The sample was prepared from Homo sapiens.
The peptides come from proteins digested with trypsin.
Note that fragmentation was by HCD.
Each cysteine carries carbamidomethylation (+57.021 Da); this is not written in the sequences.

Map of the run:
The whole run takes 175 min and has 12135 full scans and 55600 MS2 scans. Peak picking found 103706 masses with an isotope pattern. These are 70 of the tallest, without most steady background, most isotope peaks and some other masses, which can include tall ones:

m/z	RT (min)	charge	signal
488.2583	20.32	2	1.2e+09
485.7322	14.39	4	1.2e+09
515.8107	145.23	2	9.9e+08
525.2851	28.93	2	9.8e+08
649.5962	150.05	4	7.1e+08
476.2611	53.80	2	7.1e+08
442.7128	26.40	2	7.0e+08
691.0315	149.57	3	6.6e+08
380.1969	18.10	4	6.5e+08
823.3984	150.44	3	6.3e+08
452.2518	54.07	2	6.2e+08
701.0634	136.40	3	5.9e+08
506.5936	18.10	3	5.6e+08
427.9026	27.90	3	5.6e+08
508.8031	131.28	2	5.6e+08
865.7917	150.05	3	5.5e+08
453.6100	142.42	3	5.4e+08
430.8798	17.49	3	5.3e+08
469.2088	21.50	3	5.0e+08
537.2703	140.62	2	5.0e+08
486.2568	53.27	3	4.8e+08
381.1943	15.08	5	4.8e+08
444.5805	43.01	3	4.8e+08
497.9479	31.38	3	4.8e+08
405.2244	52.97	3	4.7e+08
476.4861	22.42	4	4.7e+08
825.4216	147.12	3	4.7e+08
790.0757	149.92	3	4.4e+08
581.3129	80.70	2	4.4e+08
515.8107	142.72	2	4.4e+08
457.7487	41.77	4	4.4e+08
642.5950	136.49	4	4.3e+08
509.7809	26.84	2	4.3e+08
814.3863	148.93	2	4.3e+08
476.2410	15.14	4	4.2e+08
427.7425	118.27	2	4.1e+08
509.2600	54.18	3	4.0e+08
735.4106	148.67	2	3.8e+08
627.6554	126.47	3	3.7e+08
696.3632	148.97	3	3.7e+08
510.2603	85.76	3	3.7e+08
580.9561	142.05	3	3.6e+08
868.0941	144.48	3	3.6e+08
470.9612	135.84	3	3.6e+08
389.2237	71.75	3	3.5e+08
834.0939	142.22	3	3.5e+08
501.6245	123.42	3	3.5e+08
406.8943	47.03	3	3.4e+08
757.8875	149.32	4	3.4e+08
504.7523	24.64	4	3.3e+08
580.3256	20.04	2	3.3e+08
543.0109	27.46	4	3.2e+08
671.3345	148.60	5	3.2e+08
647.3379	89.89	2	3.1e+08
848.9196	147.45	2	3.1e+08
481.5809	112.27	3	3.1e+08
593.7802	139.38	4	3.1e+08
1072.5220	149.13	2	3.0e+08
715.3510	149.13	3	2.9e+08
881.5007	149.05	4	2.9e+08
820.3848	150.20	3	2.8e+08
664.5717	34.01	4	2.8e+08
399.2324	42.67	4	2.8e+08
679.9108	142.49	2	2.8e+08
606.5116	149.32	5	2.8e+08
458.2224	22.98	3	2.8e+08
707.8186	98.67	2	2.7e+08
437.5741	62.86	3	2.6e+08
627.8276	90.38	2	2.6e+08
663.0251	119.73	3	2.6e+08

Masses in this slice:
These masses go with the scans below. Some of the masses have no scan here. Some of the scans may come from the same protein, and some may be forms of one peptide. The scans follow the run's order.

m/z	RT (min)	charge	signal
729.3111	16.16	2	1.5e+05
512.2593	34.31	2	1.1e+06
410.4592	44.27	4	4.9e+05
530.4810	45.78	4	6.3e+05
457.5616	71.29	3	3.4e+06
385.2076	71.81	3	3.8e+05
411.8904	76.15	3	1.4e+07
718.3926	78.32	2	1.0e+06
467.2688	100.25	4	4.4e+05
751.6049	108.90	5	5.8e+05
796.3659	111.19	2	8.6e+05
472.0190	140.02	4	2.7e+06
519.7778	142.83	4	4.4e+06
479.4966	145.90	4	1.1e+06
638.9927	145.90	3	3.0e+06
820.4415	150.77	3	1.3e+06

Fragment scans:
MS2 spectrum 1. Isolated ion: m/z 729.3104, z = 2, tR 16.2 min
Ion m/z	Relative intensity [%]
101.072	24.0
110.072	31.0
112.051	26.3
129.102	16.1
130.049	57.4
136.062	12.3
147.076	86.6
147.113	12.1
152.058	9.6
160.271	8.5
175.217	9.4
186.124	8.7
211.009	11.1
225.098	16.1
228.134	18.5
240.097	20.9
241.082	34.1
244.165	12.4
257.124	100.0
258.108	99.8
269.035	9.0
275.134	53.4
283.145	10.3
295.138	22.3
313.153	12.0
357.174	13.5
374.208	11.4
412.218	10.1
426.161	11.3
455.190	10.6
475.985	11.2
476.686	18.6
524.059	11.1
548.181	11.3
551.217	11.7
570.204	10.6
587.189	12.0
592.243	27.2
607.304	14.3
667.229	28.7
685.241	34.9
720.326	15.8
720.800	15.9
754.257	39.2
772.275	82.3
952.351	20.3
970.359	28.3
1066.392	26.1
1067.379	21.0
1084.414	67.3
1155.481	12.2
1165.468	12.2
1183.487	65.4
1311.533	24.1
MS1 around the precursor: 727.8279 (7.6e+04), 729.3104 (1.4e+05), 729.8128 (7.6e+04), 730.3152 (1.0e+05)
Assignment: HSTEN[Deamidated]DSPTNVQQ - confident
From: Protein farnesyltransferase/geranylgeranyltransferase type-1 subunit alpha (FNTA, P49354)
Peak identities: 257.124: y2-H2O, 258.108: y2-NH3, 147.076: y1, 772.275: b7, 1084.414: b10, 1183.487: b11, 130.049: y1-NH3, 275.134: y2, 754.257: b7-H2O, 685.241: b6, 110.072: Imm-H, 667.229: b6-H2O, 970.359: b9, 592.243: b11^2, 1066.392: b10-H2O, 1311.533: b12, 101.072: Imm-Q, 1067.379: b10-NH3, 952.351: b9-H2O, 476.686: b9-H2O^2, 228.134: int. VQ, 225.098: b2, 720.800: precursor-NH3^2, 357.174: y3-NH3, 1155.481: a11, 1165.468: b11-H2O, 374.208: y3, 426.161: b8-H2O^2, 455.190: b4, 570.204: b5, 412.218: int. PTNV

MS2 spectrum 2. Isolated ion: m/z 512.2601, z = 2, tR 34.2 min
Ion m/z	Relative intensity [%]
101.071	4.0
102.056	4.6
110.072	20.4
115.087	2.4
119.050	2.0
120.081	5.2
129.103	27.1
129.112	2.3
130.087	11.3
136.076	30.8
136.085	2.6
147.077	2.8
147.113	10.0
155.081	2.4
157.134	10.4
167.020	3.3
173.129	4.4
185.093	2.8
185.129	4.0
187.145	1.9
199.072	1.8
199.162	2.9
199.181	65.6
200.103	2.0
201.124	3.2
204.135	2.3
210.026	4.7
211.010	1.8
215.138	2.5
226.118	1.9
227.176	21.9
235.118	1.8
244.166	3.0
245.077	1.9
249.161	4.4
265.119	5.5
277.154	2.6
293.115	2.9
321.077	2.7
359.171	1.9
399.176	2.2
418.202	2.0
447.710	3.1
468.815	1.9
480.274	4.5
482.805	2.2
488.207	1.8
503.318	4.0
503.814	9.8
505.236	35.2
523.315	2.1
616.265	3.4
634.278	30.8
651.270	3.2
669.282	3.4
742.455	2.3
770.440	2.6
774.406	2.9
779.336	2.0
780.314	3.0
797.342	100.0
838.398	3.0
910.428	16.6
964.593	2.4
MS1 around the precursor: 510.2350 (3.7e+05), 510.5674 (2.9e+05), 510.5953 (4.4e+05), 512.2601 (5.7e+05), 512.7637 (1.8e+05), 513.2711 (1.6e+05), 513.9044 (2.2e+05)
Assignment: LLYESRDQ - confident
From: Zinc finger FYVE domain-containing protein 21 (ZFYVE21, Q9BQ24)
Peak identities: 797.342: y6, 199.181: a2, 505.236: y4, 136.076: Imm-Y, 634.278: y5, 227.176: b2, 910.428: y7, 265.119: int. YE-CO, 102.056: Imm-E, 249.161: int. LY-CO, 101.071: Imm-Q, 616.265: y5-H2O, 780.314: y6-NH3, 293.115: int. YE, 147.077: y1, 277.154: int. LY, 399.176: y6^2, 779.336: y6-H2O, 418.202: y3, 245.077: y2-NH3, 488.207: y4-NH3

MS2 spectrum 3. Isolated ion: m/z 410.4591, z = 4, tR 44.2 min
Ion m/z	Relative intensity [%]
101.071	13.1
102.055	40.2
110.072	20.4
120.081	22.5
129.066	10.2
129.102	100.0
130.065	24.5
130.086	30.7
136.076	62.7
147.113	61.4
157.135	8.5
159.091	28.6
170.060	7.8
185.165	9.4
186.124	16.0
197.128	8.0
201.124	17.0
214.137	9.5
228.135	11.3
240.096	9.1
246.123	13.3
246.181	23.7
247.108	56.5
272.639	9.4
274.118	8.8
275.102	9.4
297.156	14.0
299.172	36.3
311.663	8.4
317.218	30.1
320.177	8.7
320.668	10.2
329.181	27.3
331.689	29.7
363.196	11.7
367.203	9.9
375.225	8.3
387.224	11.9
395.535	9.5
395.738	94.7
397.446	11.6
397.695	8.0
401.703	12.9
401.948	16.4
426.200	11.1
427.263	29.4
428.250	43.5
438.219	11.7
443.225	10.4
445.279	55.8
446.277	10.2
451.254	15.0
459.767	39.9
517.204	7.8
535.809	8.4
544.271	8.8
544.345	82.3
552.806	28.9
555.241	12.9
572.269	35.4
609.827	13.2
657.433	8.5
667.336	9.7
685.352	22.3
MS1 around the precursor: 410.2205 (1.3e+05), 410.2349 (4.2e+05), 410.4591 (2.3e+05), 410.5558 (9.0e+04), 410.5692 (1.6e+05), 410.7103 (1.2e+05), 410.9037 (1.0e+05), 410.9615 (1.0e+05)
Assignment: QYENWQPRARYK - fairly confident
From: Regulatory-associated protein of mTOR (RPTOR, Q8N122)
Peak identities: 129.102: y1-H2O, 395.738: y6^2, 136.076: Imm-Y, 147.113: y1, 102.055: Imm-E, 459.767: y7^2, 130.086: y1-NH3, 552.806: y8^2, 159.091: Imm-W, 451.254: y7-NH3^2, 609.827: y9^2, 101.071: a1, 387.224: y6-NH3^2, 275.102: b2-NH3, 274.118: b2-H2O, 517.204: b4-H2O
Likely also present: GKEQELVQAVK, charge 3, m/z 410.23; its peaks: 186.124: b2, 246.181: y2, 317.218: y3, 443.225: b4, 445.279: y4, 544.345: y5, 572.269: b5, 657.433: y6, 685.352: b6

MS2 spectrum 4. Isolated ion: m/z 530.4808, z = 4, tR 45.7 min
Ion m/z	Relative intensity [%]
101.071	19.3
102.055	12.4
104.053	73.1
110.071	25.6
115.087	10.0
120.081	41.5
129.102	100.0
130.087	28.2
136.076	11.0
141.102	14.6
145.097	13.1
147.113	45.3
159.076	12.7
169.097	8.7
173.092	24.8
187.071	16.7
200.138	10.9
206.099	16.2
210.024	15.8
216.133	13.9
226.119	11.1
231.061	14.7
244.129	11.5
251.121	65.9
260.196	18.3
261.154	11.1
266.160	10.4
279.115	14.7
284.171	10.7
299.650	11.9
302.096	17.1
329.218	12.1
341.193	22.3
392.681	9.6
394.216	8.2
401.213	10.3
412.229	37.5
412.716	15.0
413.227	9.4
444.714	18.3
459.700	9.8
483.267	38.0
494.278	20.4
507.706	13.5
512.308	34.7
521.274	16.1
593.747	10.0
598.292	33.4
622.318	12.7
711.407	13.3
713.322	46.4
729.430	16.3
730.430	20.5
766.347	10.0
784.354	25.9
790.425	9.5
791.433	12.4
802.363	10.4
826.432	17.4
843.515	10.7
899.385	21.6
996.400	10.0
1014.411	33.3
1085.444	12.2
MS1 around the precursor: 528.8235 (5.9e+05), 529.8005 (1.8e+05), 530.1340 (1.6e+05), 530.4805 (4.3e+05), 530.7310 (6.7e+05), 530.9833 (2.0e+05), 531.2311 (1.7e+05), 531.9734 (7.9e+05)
Assignment: MFDKGPEQTADDADDAAGHK - confident
From: Regulatory-associated protein of mTOR (RPTOR, Q8N122)
Peak identities: 129.102: y1-H2O, 104.053: Imm-M, 251.121: a2, 713.322: y7, 147.113: y1, 120.081: Imm-F, 483.267: y5, 412.229: y4, 598.292: y6, 1014.411: y10, 130.087: y1-NH3, 784.354: y8, 110.071: Imm-H, 173.092: int. TA, 341.193: y3, 899.385: y9, 101.071: Imm-Q, 302.096: int. ADD, 187.071: int. AD, 279.115: b2, 231.061: int. DD, 216.133: int. DK-CO, 507.706: y10^2, 145.097: int. TA-CO, 159.076: int. AD-CO, 102.055: Imm-E, 1085.444: y11, 299.650: y6^2, 244.129: int. DK, 284.171: y2, 266.160: y2-H2O, 996.400: y10-H2O, 766.347: y8-H2O, 593.747: y12^2, 392.681: y8^2, 394.216: y4-H2O

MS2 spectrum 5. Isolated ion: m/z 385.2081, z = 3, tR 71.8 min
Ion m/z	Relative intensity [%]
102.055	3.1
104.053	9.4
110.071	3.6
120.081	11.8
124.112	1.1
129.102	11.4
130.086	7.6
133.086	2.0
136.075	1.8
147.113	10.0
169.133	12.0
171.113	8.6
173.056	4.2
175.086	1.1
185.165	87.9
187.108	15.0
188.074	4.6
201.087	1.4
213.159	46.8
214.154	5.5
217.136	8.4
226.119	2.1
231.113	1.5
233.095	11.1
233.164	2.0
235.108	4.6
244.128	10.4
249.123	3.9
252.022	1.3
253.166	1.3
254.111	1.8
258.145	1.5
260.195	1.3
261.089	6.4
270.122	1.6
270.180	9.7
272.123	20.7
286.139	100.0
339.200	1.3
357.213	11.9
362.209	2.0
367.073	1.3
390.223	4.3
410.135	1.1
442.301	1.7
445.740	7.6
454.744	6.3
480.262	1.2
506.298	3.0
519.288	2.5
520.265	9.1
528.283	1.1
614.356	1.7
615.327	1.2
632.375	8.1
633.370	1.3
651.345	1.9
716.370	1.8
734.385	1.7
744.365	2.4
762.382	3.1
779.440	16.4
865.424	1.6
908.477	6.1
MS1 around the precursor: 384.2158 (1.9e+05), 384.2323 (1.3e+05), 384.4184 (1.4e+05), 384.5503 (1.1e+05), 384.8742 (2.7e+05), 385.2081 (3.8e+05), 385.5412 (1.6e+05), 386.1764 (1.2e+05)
Assignment: IMEFIRSEK via the M+1 peak - confident
From: 5'-3' exoribonuclease 1 (XRN1, Q8IZH2)
Peak identities: 779.440: y6, 120.081: Imm-F, 129.102: y1-H2O, 147.113: y1, 104.053: Imm-M, 520.265: y8^2, 217.136: a2, 632.375: y5, 130.086: y1-NH3, 445.740: y7-H2O^2, 454.744: y7^2, 908.477: y7, 390.223: y6^2, 102.055: Imm-E, 519.288: y4, 614.356: y5-H2O, 258.145: y2-H2O

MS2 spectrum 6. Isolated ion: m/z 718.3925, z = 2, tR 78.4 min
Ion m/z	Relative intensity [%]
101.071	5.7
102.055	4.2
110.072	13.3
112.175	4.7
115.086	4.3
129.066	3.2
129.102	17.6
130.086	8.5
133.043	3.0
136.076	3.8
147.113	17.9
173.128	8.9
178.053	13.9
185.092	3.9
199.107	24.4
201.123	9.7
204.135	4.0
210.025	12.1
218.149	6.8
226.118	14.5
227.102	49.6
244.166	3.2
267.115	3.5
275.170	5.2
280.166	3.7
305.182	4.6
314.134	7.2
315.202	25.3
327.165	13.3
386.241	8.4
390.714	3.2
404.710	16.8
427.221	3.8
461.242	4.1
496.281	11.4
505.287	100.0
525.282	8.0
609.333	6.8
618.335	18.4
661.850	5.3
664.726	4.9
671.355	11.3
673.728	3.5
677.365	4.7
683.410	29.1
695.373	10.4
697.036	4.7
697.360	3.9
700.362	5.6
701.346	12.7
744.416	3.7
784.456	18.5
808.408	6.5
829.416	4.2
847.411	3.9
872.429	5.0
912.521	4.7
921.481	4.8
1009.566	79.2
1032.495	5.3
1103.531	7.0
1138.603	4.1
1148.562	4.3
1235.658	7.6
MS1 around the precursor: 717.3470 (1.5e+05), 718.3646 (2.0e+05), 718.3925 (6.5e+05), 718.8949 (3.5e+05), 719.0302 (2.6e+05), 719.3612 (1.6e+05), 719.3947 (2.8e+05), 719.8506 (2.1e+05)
Assignment: LSPEPQTPSLAPAK - confident
From: Microtubule-associated serine/threonine-protein kinase 1 (MAST1, Q9Y2H9)
Peak identities: 505.287: y10^2, 1009.566: y10, 227.102: int. PE, 683.410: y7, 315.202: y3, 199.107: int. TP, 784.456: y8, 618.335: y12^2, 147.113: y1, 129.102: y1-H2O, 226.118: int. PQ, 327.165: int. PQT, 496.281: y10-H2O^2, 201.123: b2, 173.128: a2, 130.086: y1-NH3, 386.241: y4, 1235.658: y12, 314.134: int. SPE, 609.333: y12-H2O^2, 218.149: y2, 101.071: Imm-Q, 661.850: y13^2, 912.521: y9, 102.055: Imm-E, 1138.603: y11, 185.092: int. SP, 427.221: b4, 280.166: b3-H2O

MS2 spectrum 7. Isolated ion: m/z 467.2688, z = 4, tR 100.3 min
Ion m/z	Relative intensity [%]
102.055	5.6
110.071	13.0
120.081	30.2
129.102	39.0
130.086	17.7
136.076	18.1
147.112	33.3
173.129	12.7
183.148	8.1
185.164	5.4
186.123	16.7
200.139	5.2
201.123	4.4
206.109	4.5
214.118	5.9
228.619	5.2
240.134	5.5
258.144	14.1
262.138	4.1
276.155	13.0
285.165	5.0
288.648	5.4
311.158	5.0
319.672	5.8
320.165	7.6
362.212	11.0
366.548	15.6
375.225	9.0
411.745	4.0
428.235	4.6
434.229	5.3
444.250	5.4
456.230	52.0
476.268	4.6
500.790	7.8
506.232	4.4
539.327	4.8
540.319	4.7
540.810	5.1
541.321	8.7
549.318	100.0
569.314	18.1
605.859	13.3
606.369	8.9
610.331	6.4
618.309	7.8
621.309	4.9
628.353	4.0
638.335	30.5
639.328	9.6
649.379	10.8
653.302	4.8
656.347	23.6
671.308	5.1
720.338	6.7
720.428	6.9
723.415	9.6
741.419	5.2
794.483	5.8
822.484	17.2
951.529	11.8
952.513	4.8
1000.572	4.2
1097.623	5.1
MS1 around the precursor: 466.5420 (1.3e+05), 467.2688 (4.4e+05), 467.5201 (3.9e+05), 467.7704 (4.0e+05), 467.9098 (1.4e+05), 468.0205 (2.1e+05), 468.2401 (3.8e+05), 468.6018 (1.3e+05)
Assignment: RQGNLSLPLNRELVEK - confident
From: NAD kinase 2, mitochondrial (NADK2, Q4G0N4)
Peak identities: 549.318: y9^2, 456.230: b4, 129.102: y1-H2O, 147.112: y1, 638.335: b6-H2O, 656.347: b6, 569.314: b5, 130.086: y1-NH3, 366.548: y9^3, 258.144: y2-H2O, 605.859: y10^2, 276.155: y2, 173.129: int. LS-CO, 649.379: y11^2, 723.415: int. PLNREL, 375.225: y3, 541.321: a5, 500.790: y8^2, 320.165: b6-NH3^2, 610.331: int. PLNRE, 319.672: b6-H2O^2, 102.055: Imm-E, 444.250: y7^2, 228.619: b4^2, 1097.623: y9, 540.810: y9-NH3^2, 285.165: b2, 428.235: a4, 201.123: int. LS, 1000.572: y8, 628.353: a6

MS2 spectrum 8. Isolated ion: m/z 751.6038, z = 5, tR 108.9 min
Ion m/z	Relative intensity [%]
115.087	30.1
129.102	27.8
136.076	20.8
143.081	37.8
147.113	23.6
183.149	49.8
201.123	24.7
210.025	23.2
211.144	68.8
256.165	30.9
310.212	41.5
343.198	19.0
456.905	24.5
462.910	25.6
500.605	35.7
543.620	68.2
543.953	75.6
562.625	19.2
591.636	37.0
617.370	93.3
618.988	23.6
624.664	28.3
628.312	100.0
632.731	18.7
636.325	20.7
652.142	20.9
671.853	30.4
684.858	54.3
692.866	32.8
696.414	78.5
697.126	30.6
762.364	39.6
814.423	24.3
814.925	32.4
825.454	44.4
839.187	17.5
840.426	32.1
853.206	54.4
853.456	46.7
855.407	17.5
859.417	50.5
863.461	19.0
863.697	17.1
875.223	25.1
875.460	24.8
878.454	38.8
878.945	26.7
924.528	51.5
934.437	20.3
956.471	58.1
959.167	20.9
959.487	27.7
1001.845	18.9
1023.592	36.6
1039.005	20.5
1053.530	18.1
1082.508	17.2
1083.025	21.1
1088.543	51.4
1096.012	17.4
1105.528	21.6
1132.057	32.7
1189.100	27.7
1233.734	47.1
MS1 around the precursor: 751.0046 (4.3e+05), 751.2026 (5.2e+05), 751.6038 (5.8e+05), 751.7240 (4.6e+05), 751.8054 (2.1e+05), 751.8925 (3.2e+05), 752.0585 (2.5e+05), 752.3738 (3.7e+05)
Assignment: AALSPVQEHETGRRSSSGEAGTPLVPIVVEPARPGAK via the M+3 peak - leaning or AALSPVQ[Deamidated]EHETGRRSSSGEAGTPLVPIVVEPARPGAK via the M+2 peak - doubtful
From: Microtubule-associated serine/threonine-protein kinase 1 (MAST1, Q9Y2H9)
Peak identities for the first candidate: 617.370: y12^2, 696.414: y7, 924.528: y9, 1233.734: y12, 825.454: y8, 310.212: int. PLV, 143.081: b2, 1023.592: y10, 256.165: b3, 115.087: a2, 129.102: y1-H2O, 201.123: y2-NH3, 147.113: y1, 343.198: b4

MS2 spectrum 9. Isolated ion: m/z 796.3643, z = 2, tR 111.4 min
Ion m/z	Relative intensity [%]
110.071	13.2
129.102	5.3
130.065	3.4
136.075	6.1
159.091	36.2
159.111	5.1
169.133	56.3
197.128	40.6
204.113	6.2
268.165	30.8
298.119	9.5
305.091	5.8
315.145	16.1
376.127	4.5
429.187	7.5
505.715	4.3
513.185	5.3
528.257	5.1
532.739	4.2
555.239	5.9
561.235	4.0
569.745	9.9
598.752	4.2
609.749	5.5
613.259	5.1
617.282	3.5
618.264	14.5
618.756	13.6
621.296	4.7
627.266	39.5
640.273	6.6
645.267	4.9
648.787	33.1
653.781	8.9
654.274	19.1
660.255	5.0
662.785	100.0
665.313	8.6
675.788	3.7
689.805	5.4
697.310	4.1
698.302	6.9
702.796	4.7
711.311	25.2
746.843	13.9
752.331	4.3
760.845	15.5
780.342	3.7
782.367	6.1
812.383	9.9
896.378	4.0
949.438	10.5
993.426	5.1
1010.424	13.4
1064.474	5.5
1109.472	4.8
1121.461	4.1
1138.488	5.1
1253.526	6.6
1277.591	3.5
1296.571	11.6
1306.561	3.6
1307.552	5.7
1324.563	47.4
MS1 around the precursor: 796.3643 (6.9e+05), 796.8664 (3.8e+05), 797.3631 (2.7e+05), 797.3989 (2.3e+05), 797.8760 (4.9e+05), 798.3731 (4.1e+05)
Assignment: no confident match

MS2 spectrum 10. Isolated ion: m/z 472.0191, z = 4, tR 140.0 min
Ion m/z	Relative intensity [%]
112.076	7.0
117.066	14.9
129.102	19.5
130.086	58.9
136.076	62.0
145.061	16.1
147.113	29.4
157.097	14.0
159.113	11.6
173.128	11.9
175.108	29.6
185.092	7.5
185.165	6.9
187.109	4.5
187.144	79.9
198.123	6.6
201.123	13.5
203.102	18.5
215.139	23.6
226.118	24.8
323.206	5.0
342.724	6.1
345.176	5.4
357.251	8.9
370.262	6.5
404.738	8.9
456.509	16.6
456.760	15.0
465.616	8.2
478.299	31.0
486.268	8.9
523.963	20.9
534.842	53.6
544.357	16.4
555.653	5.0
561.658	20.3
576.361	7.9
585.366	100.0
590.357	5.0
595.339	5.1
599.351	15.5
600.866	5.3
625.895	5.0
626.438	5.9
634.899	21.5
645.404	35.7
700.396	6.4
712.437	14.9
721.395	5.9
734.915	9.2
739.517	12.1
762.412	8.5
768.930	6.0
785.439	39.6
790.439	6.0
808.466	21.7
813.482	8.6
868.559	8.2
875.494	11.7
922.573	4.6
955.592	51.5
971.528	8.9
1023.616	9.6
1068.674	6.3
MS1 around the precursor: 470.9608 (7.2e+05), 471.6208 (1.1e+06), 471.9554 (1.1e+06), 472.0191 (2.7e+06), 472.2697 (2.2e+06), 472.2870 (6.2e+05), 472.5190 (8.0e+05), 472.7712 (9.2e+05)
Assignment: TTLTERVLYYTGRIAK - confident
From: Elongation factor G, mitochondrial (GFM1, Q96RP9)
Peak identities: 136.076: Imm-Y, 130.086: y1-NH3, 785.439: y13^2, 645.404: y6, 175.108: a2, 147.113: y1, 808.466: y7, 523.963: y13^3, 561.658: y14^3, 129.102: y1-H2O, 203.102: b2, 544.357: y5, 201.123: y2-NH3, 734.915: y12^2, 486.268: y8^2, 971.528: y8, 404.738: y7^2, 185.092: b2-H2O, 595.339: y15^3, 323.206: y6^2
Likely also present: GSVTLSEIRLPLK, charge 3, m/z 471.62; its peaks: 145.061: b2, 345.176: b4, 357.251: y3, 626.438: y5, 739.517: y6, 868.559: y7, 955.592: y8, 1068.674: y9

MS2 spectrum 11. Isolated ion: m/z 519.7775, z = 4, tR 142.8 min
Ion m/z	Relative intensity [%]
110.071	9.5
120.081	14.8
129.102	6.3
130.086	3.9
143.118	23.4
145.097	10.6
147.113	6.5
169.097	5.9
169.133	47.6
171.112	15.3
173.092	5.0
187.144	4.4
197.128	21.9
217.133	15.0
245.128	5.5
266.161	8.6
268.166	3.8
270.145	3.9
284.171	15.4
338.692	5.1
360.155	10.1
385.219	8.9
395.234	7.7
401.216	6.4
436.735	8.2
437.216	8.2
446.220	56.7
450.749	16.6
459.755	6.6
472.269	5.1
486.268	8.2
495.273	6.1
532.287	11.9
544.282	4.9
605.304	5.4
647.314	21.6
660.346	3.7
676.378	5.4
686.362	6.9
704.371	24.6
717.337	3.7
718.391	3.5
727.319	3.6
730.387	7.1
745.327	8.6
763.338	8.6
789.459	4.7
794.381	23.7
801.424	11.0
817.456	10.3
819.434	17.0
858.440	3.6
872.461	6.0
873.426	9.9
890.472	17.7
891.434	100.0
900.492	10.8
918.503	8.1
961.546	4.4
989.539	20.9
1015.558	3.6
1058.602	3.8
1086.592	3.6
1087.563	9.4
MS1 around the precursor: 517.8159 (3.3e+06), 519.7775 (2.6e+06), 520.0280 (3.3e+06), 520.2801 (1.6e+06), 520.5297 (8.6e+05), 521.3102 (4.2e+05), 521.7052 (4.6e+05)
Assignment: VAFRETITAPVPFDFTHK - confident
From: Elongation factor G, mitochondrial (GFM1, Q96RP9)
Peak identities: 891.434: y7, 446.220: y7^2, 169.133: int. PV-CO, 704.371: b6, 794.381: y6, 143.118: a2, 197.128: int. PV, 647.314: y5, 989.539: b9, 450.749: b8-H2O^2, 284.171: y2, 171.112: b2, 217.133: int. PF-CO, 120.081: Imm-F, 532.287: y4, 900.492: b8-H2O, 145.097: int. TA-CO, 817.456: b7, 360.155: int. PFD, 873.426: y7-H2O, 110.071: Imm-H, 1087.563: y9, 385.219: y3, 266.161: y2-H2O, 745.327: int. PFDFTH, 437.216: y7-H2O^2, 486.268: b9-H2O^2, 918.503: b8, 686.362: b6-H2O, 459.755: b8^2, 147.113: y1, 129.102: y1-H2O, 495.273: b9^2, 169.097: int. AP, 245.128: int. PF, 676.378: a6, 173.092: int. TA, 544.282: y9^2, 789.459: a7, 961.546: a9, 270.145: int. TAP, 130.086: y1-NH3, 1058.602: a10, 268.166: int. APV, 1086.592: b10

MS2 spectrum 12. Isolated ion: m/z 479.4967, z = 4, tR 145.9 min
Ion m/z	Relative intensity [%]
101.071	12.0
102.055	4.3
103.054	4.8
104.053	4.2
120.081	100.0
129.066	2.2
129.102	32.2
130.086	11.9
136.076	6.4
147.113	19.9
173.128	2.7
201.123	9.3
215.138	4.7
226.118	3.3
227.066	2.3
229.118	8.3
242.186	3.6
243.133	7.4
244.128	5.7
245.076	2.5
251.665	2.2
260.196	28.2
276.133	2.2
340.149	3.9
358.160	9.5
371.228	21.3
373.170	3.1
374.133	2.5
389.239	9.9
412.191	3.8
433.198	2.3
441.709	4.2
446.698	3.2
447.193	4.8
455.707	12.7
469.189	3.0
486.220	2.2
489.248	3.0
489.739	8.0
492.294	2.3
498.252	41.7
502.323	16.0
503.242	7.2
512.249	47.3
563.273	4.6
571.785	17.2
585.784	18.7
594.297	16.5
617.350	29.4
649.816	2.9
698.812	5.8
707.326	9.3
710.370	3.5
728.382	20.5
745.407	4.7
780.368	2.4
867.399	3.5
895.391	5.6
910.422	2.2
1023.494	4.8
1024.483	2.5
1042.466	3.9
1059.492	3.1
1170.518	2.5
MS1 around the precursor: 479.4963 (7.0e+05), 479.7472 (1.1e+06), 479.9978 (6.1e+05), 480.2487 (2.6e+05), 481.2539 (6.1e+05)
Assignment: KDEMYRSLFQDLELK - confident
From: Glutamate receptor 2 (GRIA2, P42262)
Peak identities: 120.081: Imm-F, 512.249: b8^2, 129.102: y1-H2O, 617.350: y5, 260.196: y2, 371.228: y3-H2O, 728.382: y6-NH3, 147.113: y1, 585.784: b9^2, 502.323: y4, 455.707: b7^2, 101.071: Imm-Q, 130.086: y1-NH3, 389.239: y3, 358.160: int. DLE, 707.326: b11^2, 201.123: int. SL, 229.118: int. DL, 243.133: int. LE, 503.242: b8-H2O^2, 136.076: Imm-Y, 698.812: b11-NH3^2, 244.128: b2, 447.193: b7-NH3^2, 1023.494: b8, 745.407: y6, 215.138: int. LE-CO, 102.055: Imm-E, 104.053: Imm-M, 340.149: int. DLE-H2O, 412.191: b6^2, 242.186: y2-H2O, 226.118: b2-H2O, 446.698: b7-H2O^2, 373.170: b3, 649.816: b10^2, 173.128: int. SL-CO, 245.076: int. DE, 227.066: int. DE-H2O, 276.133: int. FQ, 486.220: int. QDLE, 251.665: y4^2

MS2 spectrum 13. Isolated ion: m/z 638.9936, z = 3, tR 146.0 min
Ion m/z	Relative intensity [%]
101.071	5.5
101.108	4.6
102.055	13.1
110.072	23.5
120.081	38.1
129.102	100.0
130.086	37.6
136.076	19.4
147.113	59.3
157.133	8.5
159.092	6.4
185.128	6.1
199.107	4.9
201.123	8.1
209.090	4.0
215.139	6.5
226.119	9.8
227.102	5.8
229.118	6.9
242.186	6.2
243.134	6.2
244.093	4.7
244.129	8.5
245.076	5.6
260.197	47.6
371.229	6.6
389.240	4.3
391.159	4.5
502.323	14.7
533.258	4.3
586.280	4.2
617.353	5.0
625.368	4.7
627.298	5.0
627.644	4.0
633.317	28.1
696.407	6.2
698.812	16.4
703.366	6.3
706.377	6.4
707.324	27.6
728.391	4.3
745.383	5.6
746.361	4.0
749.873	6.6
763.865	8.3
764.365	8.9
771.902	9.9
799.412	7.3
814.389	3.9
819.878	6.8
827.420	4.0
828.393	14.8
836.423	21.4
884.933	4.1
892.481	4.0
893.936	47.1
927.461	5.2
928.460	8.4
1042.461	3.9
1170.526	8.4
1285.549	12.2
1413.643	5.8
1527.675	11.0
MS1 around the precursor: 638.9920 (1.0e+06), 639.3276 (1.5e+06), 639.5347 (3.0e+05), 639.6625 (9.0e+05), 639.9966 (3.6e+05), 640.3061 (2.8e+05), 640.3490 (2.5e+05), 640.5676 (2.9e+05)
The same neutral mass as scan 12, at another charge and at about the same time. Shared peaks include that scan's b2, b11^2, y1, y2, y3, y4 and y5.
Assignment: KDEMYRSLFQDLELK - confident
From: Glutamate receptor 2 (GRIA2, P42262)
Peak identities: 129.102: y1-H2O, 147.113: y1, 260.197: y2, 893.936: y14^2, 120.081: Imm-F, 130.086: y1-NH3, 633.317: precursor-NH3^3, 707.324: b11^2, 836.423: y13^2, 136.076: Imm-Y, 698.812: b11-NH3^2, 828.393: b13^2, 502.323: y4, 102.055: Imm-E, 771.902: y12^2, 226.119: b2-H2O, 764.365: b12^2 M+1, 244.129: b2, 763.865: b12^2, 201.123: int. SL, 229.118: int. DL, 819.878: b13-NH3^2, 371.229: y3-H2O, 215.139: int. LE-CO, 706.377: y11^2, 243.134: int. LE, 242.186: y2-H2O, 227.102: b2-NH3, 1413.643: b11, 245.076: int. DE, 101.071: Imm-Q, 617.353: y5, 244.093: b4-NH3^2, 101.108: a1, 391.159: int. FQD, 389.240: y3, 884.933: b14^2, 892.481: y7, 827.420: y13-H2O^2

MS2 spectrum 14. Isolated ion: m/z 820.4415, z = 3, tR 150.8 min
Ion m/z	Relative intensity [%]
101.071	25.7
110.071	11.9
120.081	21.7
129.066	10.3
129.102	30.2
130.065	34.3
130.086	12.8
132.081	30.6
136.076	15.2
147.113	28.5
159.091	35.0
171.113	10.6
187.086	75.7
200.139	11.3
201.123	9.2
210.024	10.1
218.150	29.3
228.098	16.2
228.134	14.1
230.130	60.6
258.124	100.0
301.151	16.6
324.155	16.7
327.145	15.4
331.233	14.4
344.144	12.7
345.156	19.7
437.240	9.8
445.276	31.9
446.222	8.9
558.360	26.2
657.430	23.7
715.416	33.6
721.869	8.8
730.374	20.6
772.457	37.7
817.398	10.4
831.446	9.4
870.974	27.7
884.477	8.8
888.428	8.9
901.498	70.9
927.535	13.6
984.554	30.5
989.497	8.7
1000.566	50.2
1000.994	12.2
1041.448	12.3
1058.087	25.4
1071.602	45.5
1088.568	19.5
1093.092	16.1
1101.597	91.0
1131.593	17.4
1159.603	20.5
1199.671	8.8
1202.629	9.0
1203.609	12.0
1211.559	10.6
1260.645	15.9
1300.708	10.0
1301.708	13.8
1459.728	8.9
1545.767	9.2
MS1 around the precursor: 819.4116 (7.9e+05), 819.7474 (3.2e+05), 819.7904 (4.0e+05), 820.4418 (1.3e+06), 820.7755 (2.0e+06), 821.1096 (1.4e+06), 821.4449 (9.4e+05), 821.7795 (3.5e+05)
Assignment: AWSFNINRVATQAVEDVLNIAK - confident
From: NAD kinase 2, mitochondrial (NADK2, Q4G0N4)
Peak identities: 258.124: b2, 1101.597: y20^2, 901.498: y8, 230.130: a2, 1000.566: y9, 1071.602: y10, 772.457: y7, 159.091: Imm-W, 445.276: y4, 984.554: y18^2, 129.102: y1-H2O, 218.150: y2, 147.113: y1, 870.974: y16^2, 558.360: y5, 101.071: Imm-Q, 1058.087: y19^2, 657.430: y6, 120.081: Imm-F, 730.374: b13^2, 1159.603: b10, 345.156: b3, 1088.568: b9, 301.151: int. ATQ, 1093.092: y20-NH3^2, 1260.645: b11, 327.145: b3-H2O, 331.233: y3, 228.134: int. NI, 1301.708: y12 M+1, 927.535: y17^2, 130.086: y1-NH3, 344.144: int. VED, 200.139: y2-H2O, 171.113: int. VA, 1300.708: y12, 201.123: y2-NH3, 1459.728: b13, 1199.671: y11, 884.477: y8-NH3, 721.869: b13-NH3^2, 989.497: b8

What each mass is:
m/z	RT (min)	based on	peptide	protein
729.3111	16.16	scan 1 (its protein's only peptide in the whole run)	HSTEN[Deamidated]DSPTNVQQ	FNTA (rests on one peptide)
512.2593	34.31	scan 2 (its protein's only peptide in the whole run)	LLYESRDQ	ZFYVE21 (rests on one peptide)
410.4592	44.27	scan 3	QYENWQPRARYK	RPTOR
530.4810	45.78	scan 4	MFDKGPEQTADDADDAAGHK	RPTOR
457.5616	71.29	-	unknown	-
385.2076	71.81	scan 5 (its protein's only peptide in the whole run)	IMEFIRSEK via the M+1 peak	XRN1 (rests on one peptide)
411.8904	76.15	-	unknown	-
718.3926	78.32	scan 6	LSPEPQTPSLAPAK	MAST1
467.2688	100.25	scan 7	RQGNLSLPLNRELVEK	NADK2
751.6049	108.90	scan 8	AALSPVQEHETGRRSSSGEAGTPLVPIVVEPARPGAK via the M+3 peak (uncertain)	MAST1
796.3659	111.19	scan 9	unknown	-
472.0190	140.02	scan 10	TTLTERVLYYTGRIAK	GFM1
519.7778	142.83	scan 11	VAFRETITAPVPFDFTHK	GFM1
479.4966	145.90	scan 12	KDEMYRSLFQDLELK	GRIA2
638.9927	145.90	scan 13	KDEMYRSLFQDLELK	GRIA2
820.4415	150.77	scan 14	AWSFNINRVATQAVEDVLNIAK	NADK2

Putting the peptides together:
- Scans 3 and 4: 2 peptides of Regulatory-associated protein of mTOR (RPTOR, Q8N122). These scans cover residues 109-120 and 929-948 of its 1335 residues.
- Scans 6 and 8: 2 peptides of Microtubule-associated serine/threonine-protein kinase 1 (MAST1, Q9Y2H9). These scans cover residues 1410-1446 and 1503-1516 of its 1570 residues.
- Scans 7 and 14: 2 peptides of NAD kinase 2, mitochondrial (NADK2, Q4G0N4). These scans cover residues 318-355 of its 442 residues.
- Scans 10 and 11: 2 peptides of Elongation factor G, mitochondrial (GFM1, Q96RP9). These scans cover residues 60-75 and 523-540 of its 751 residues.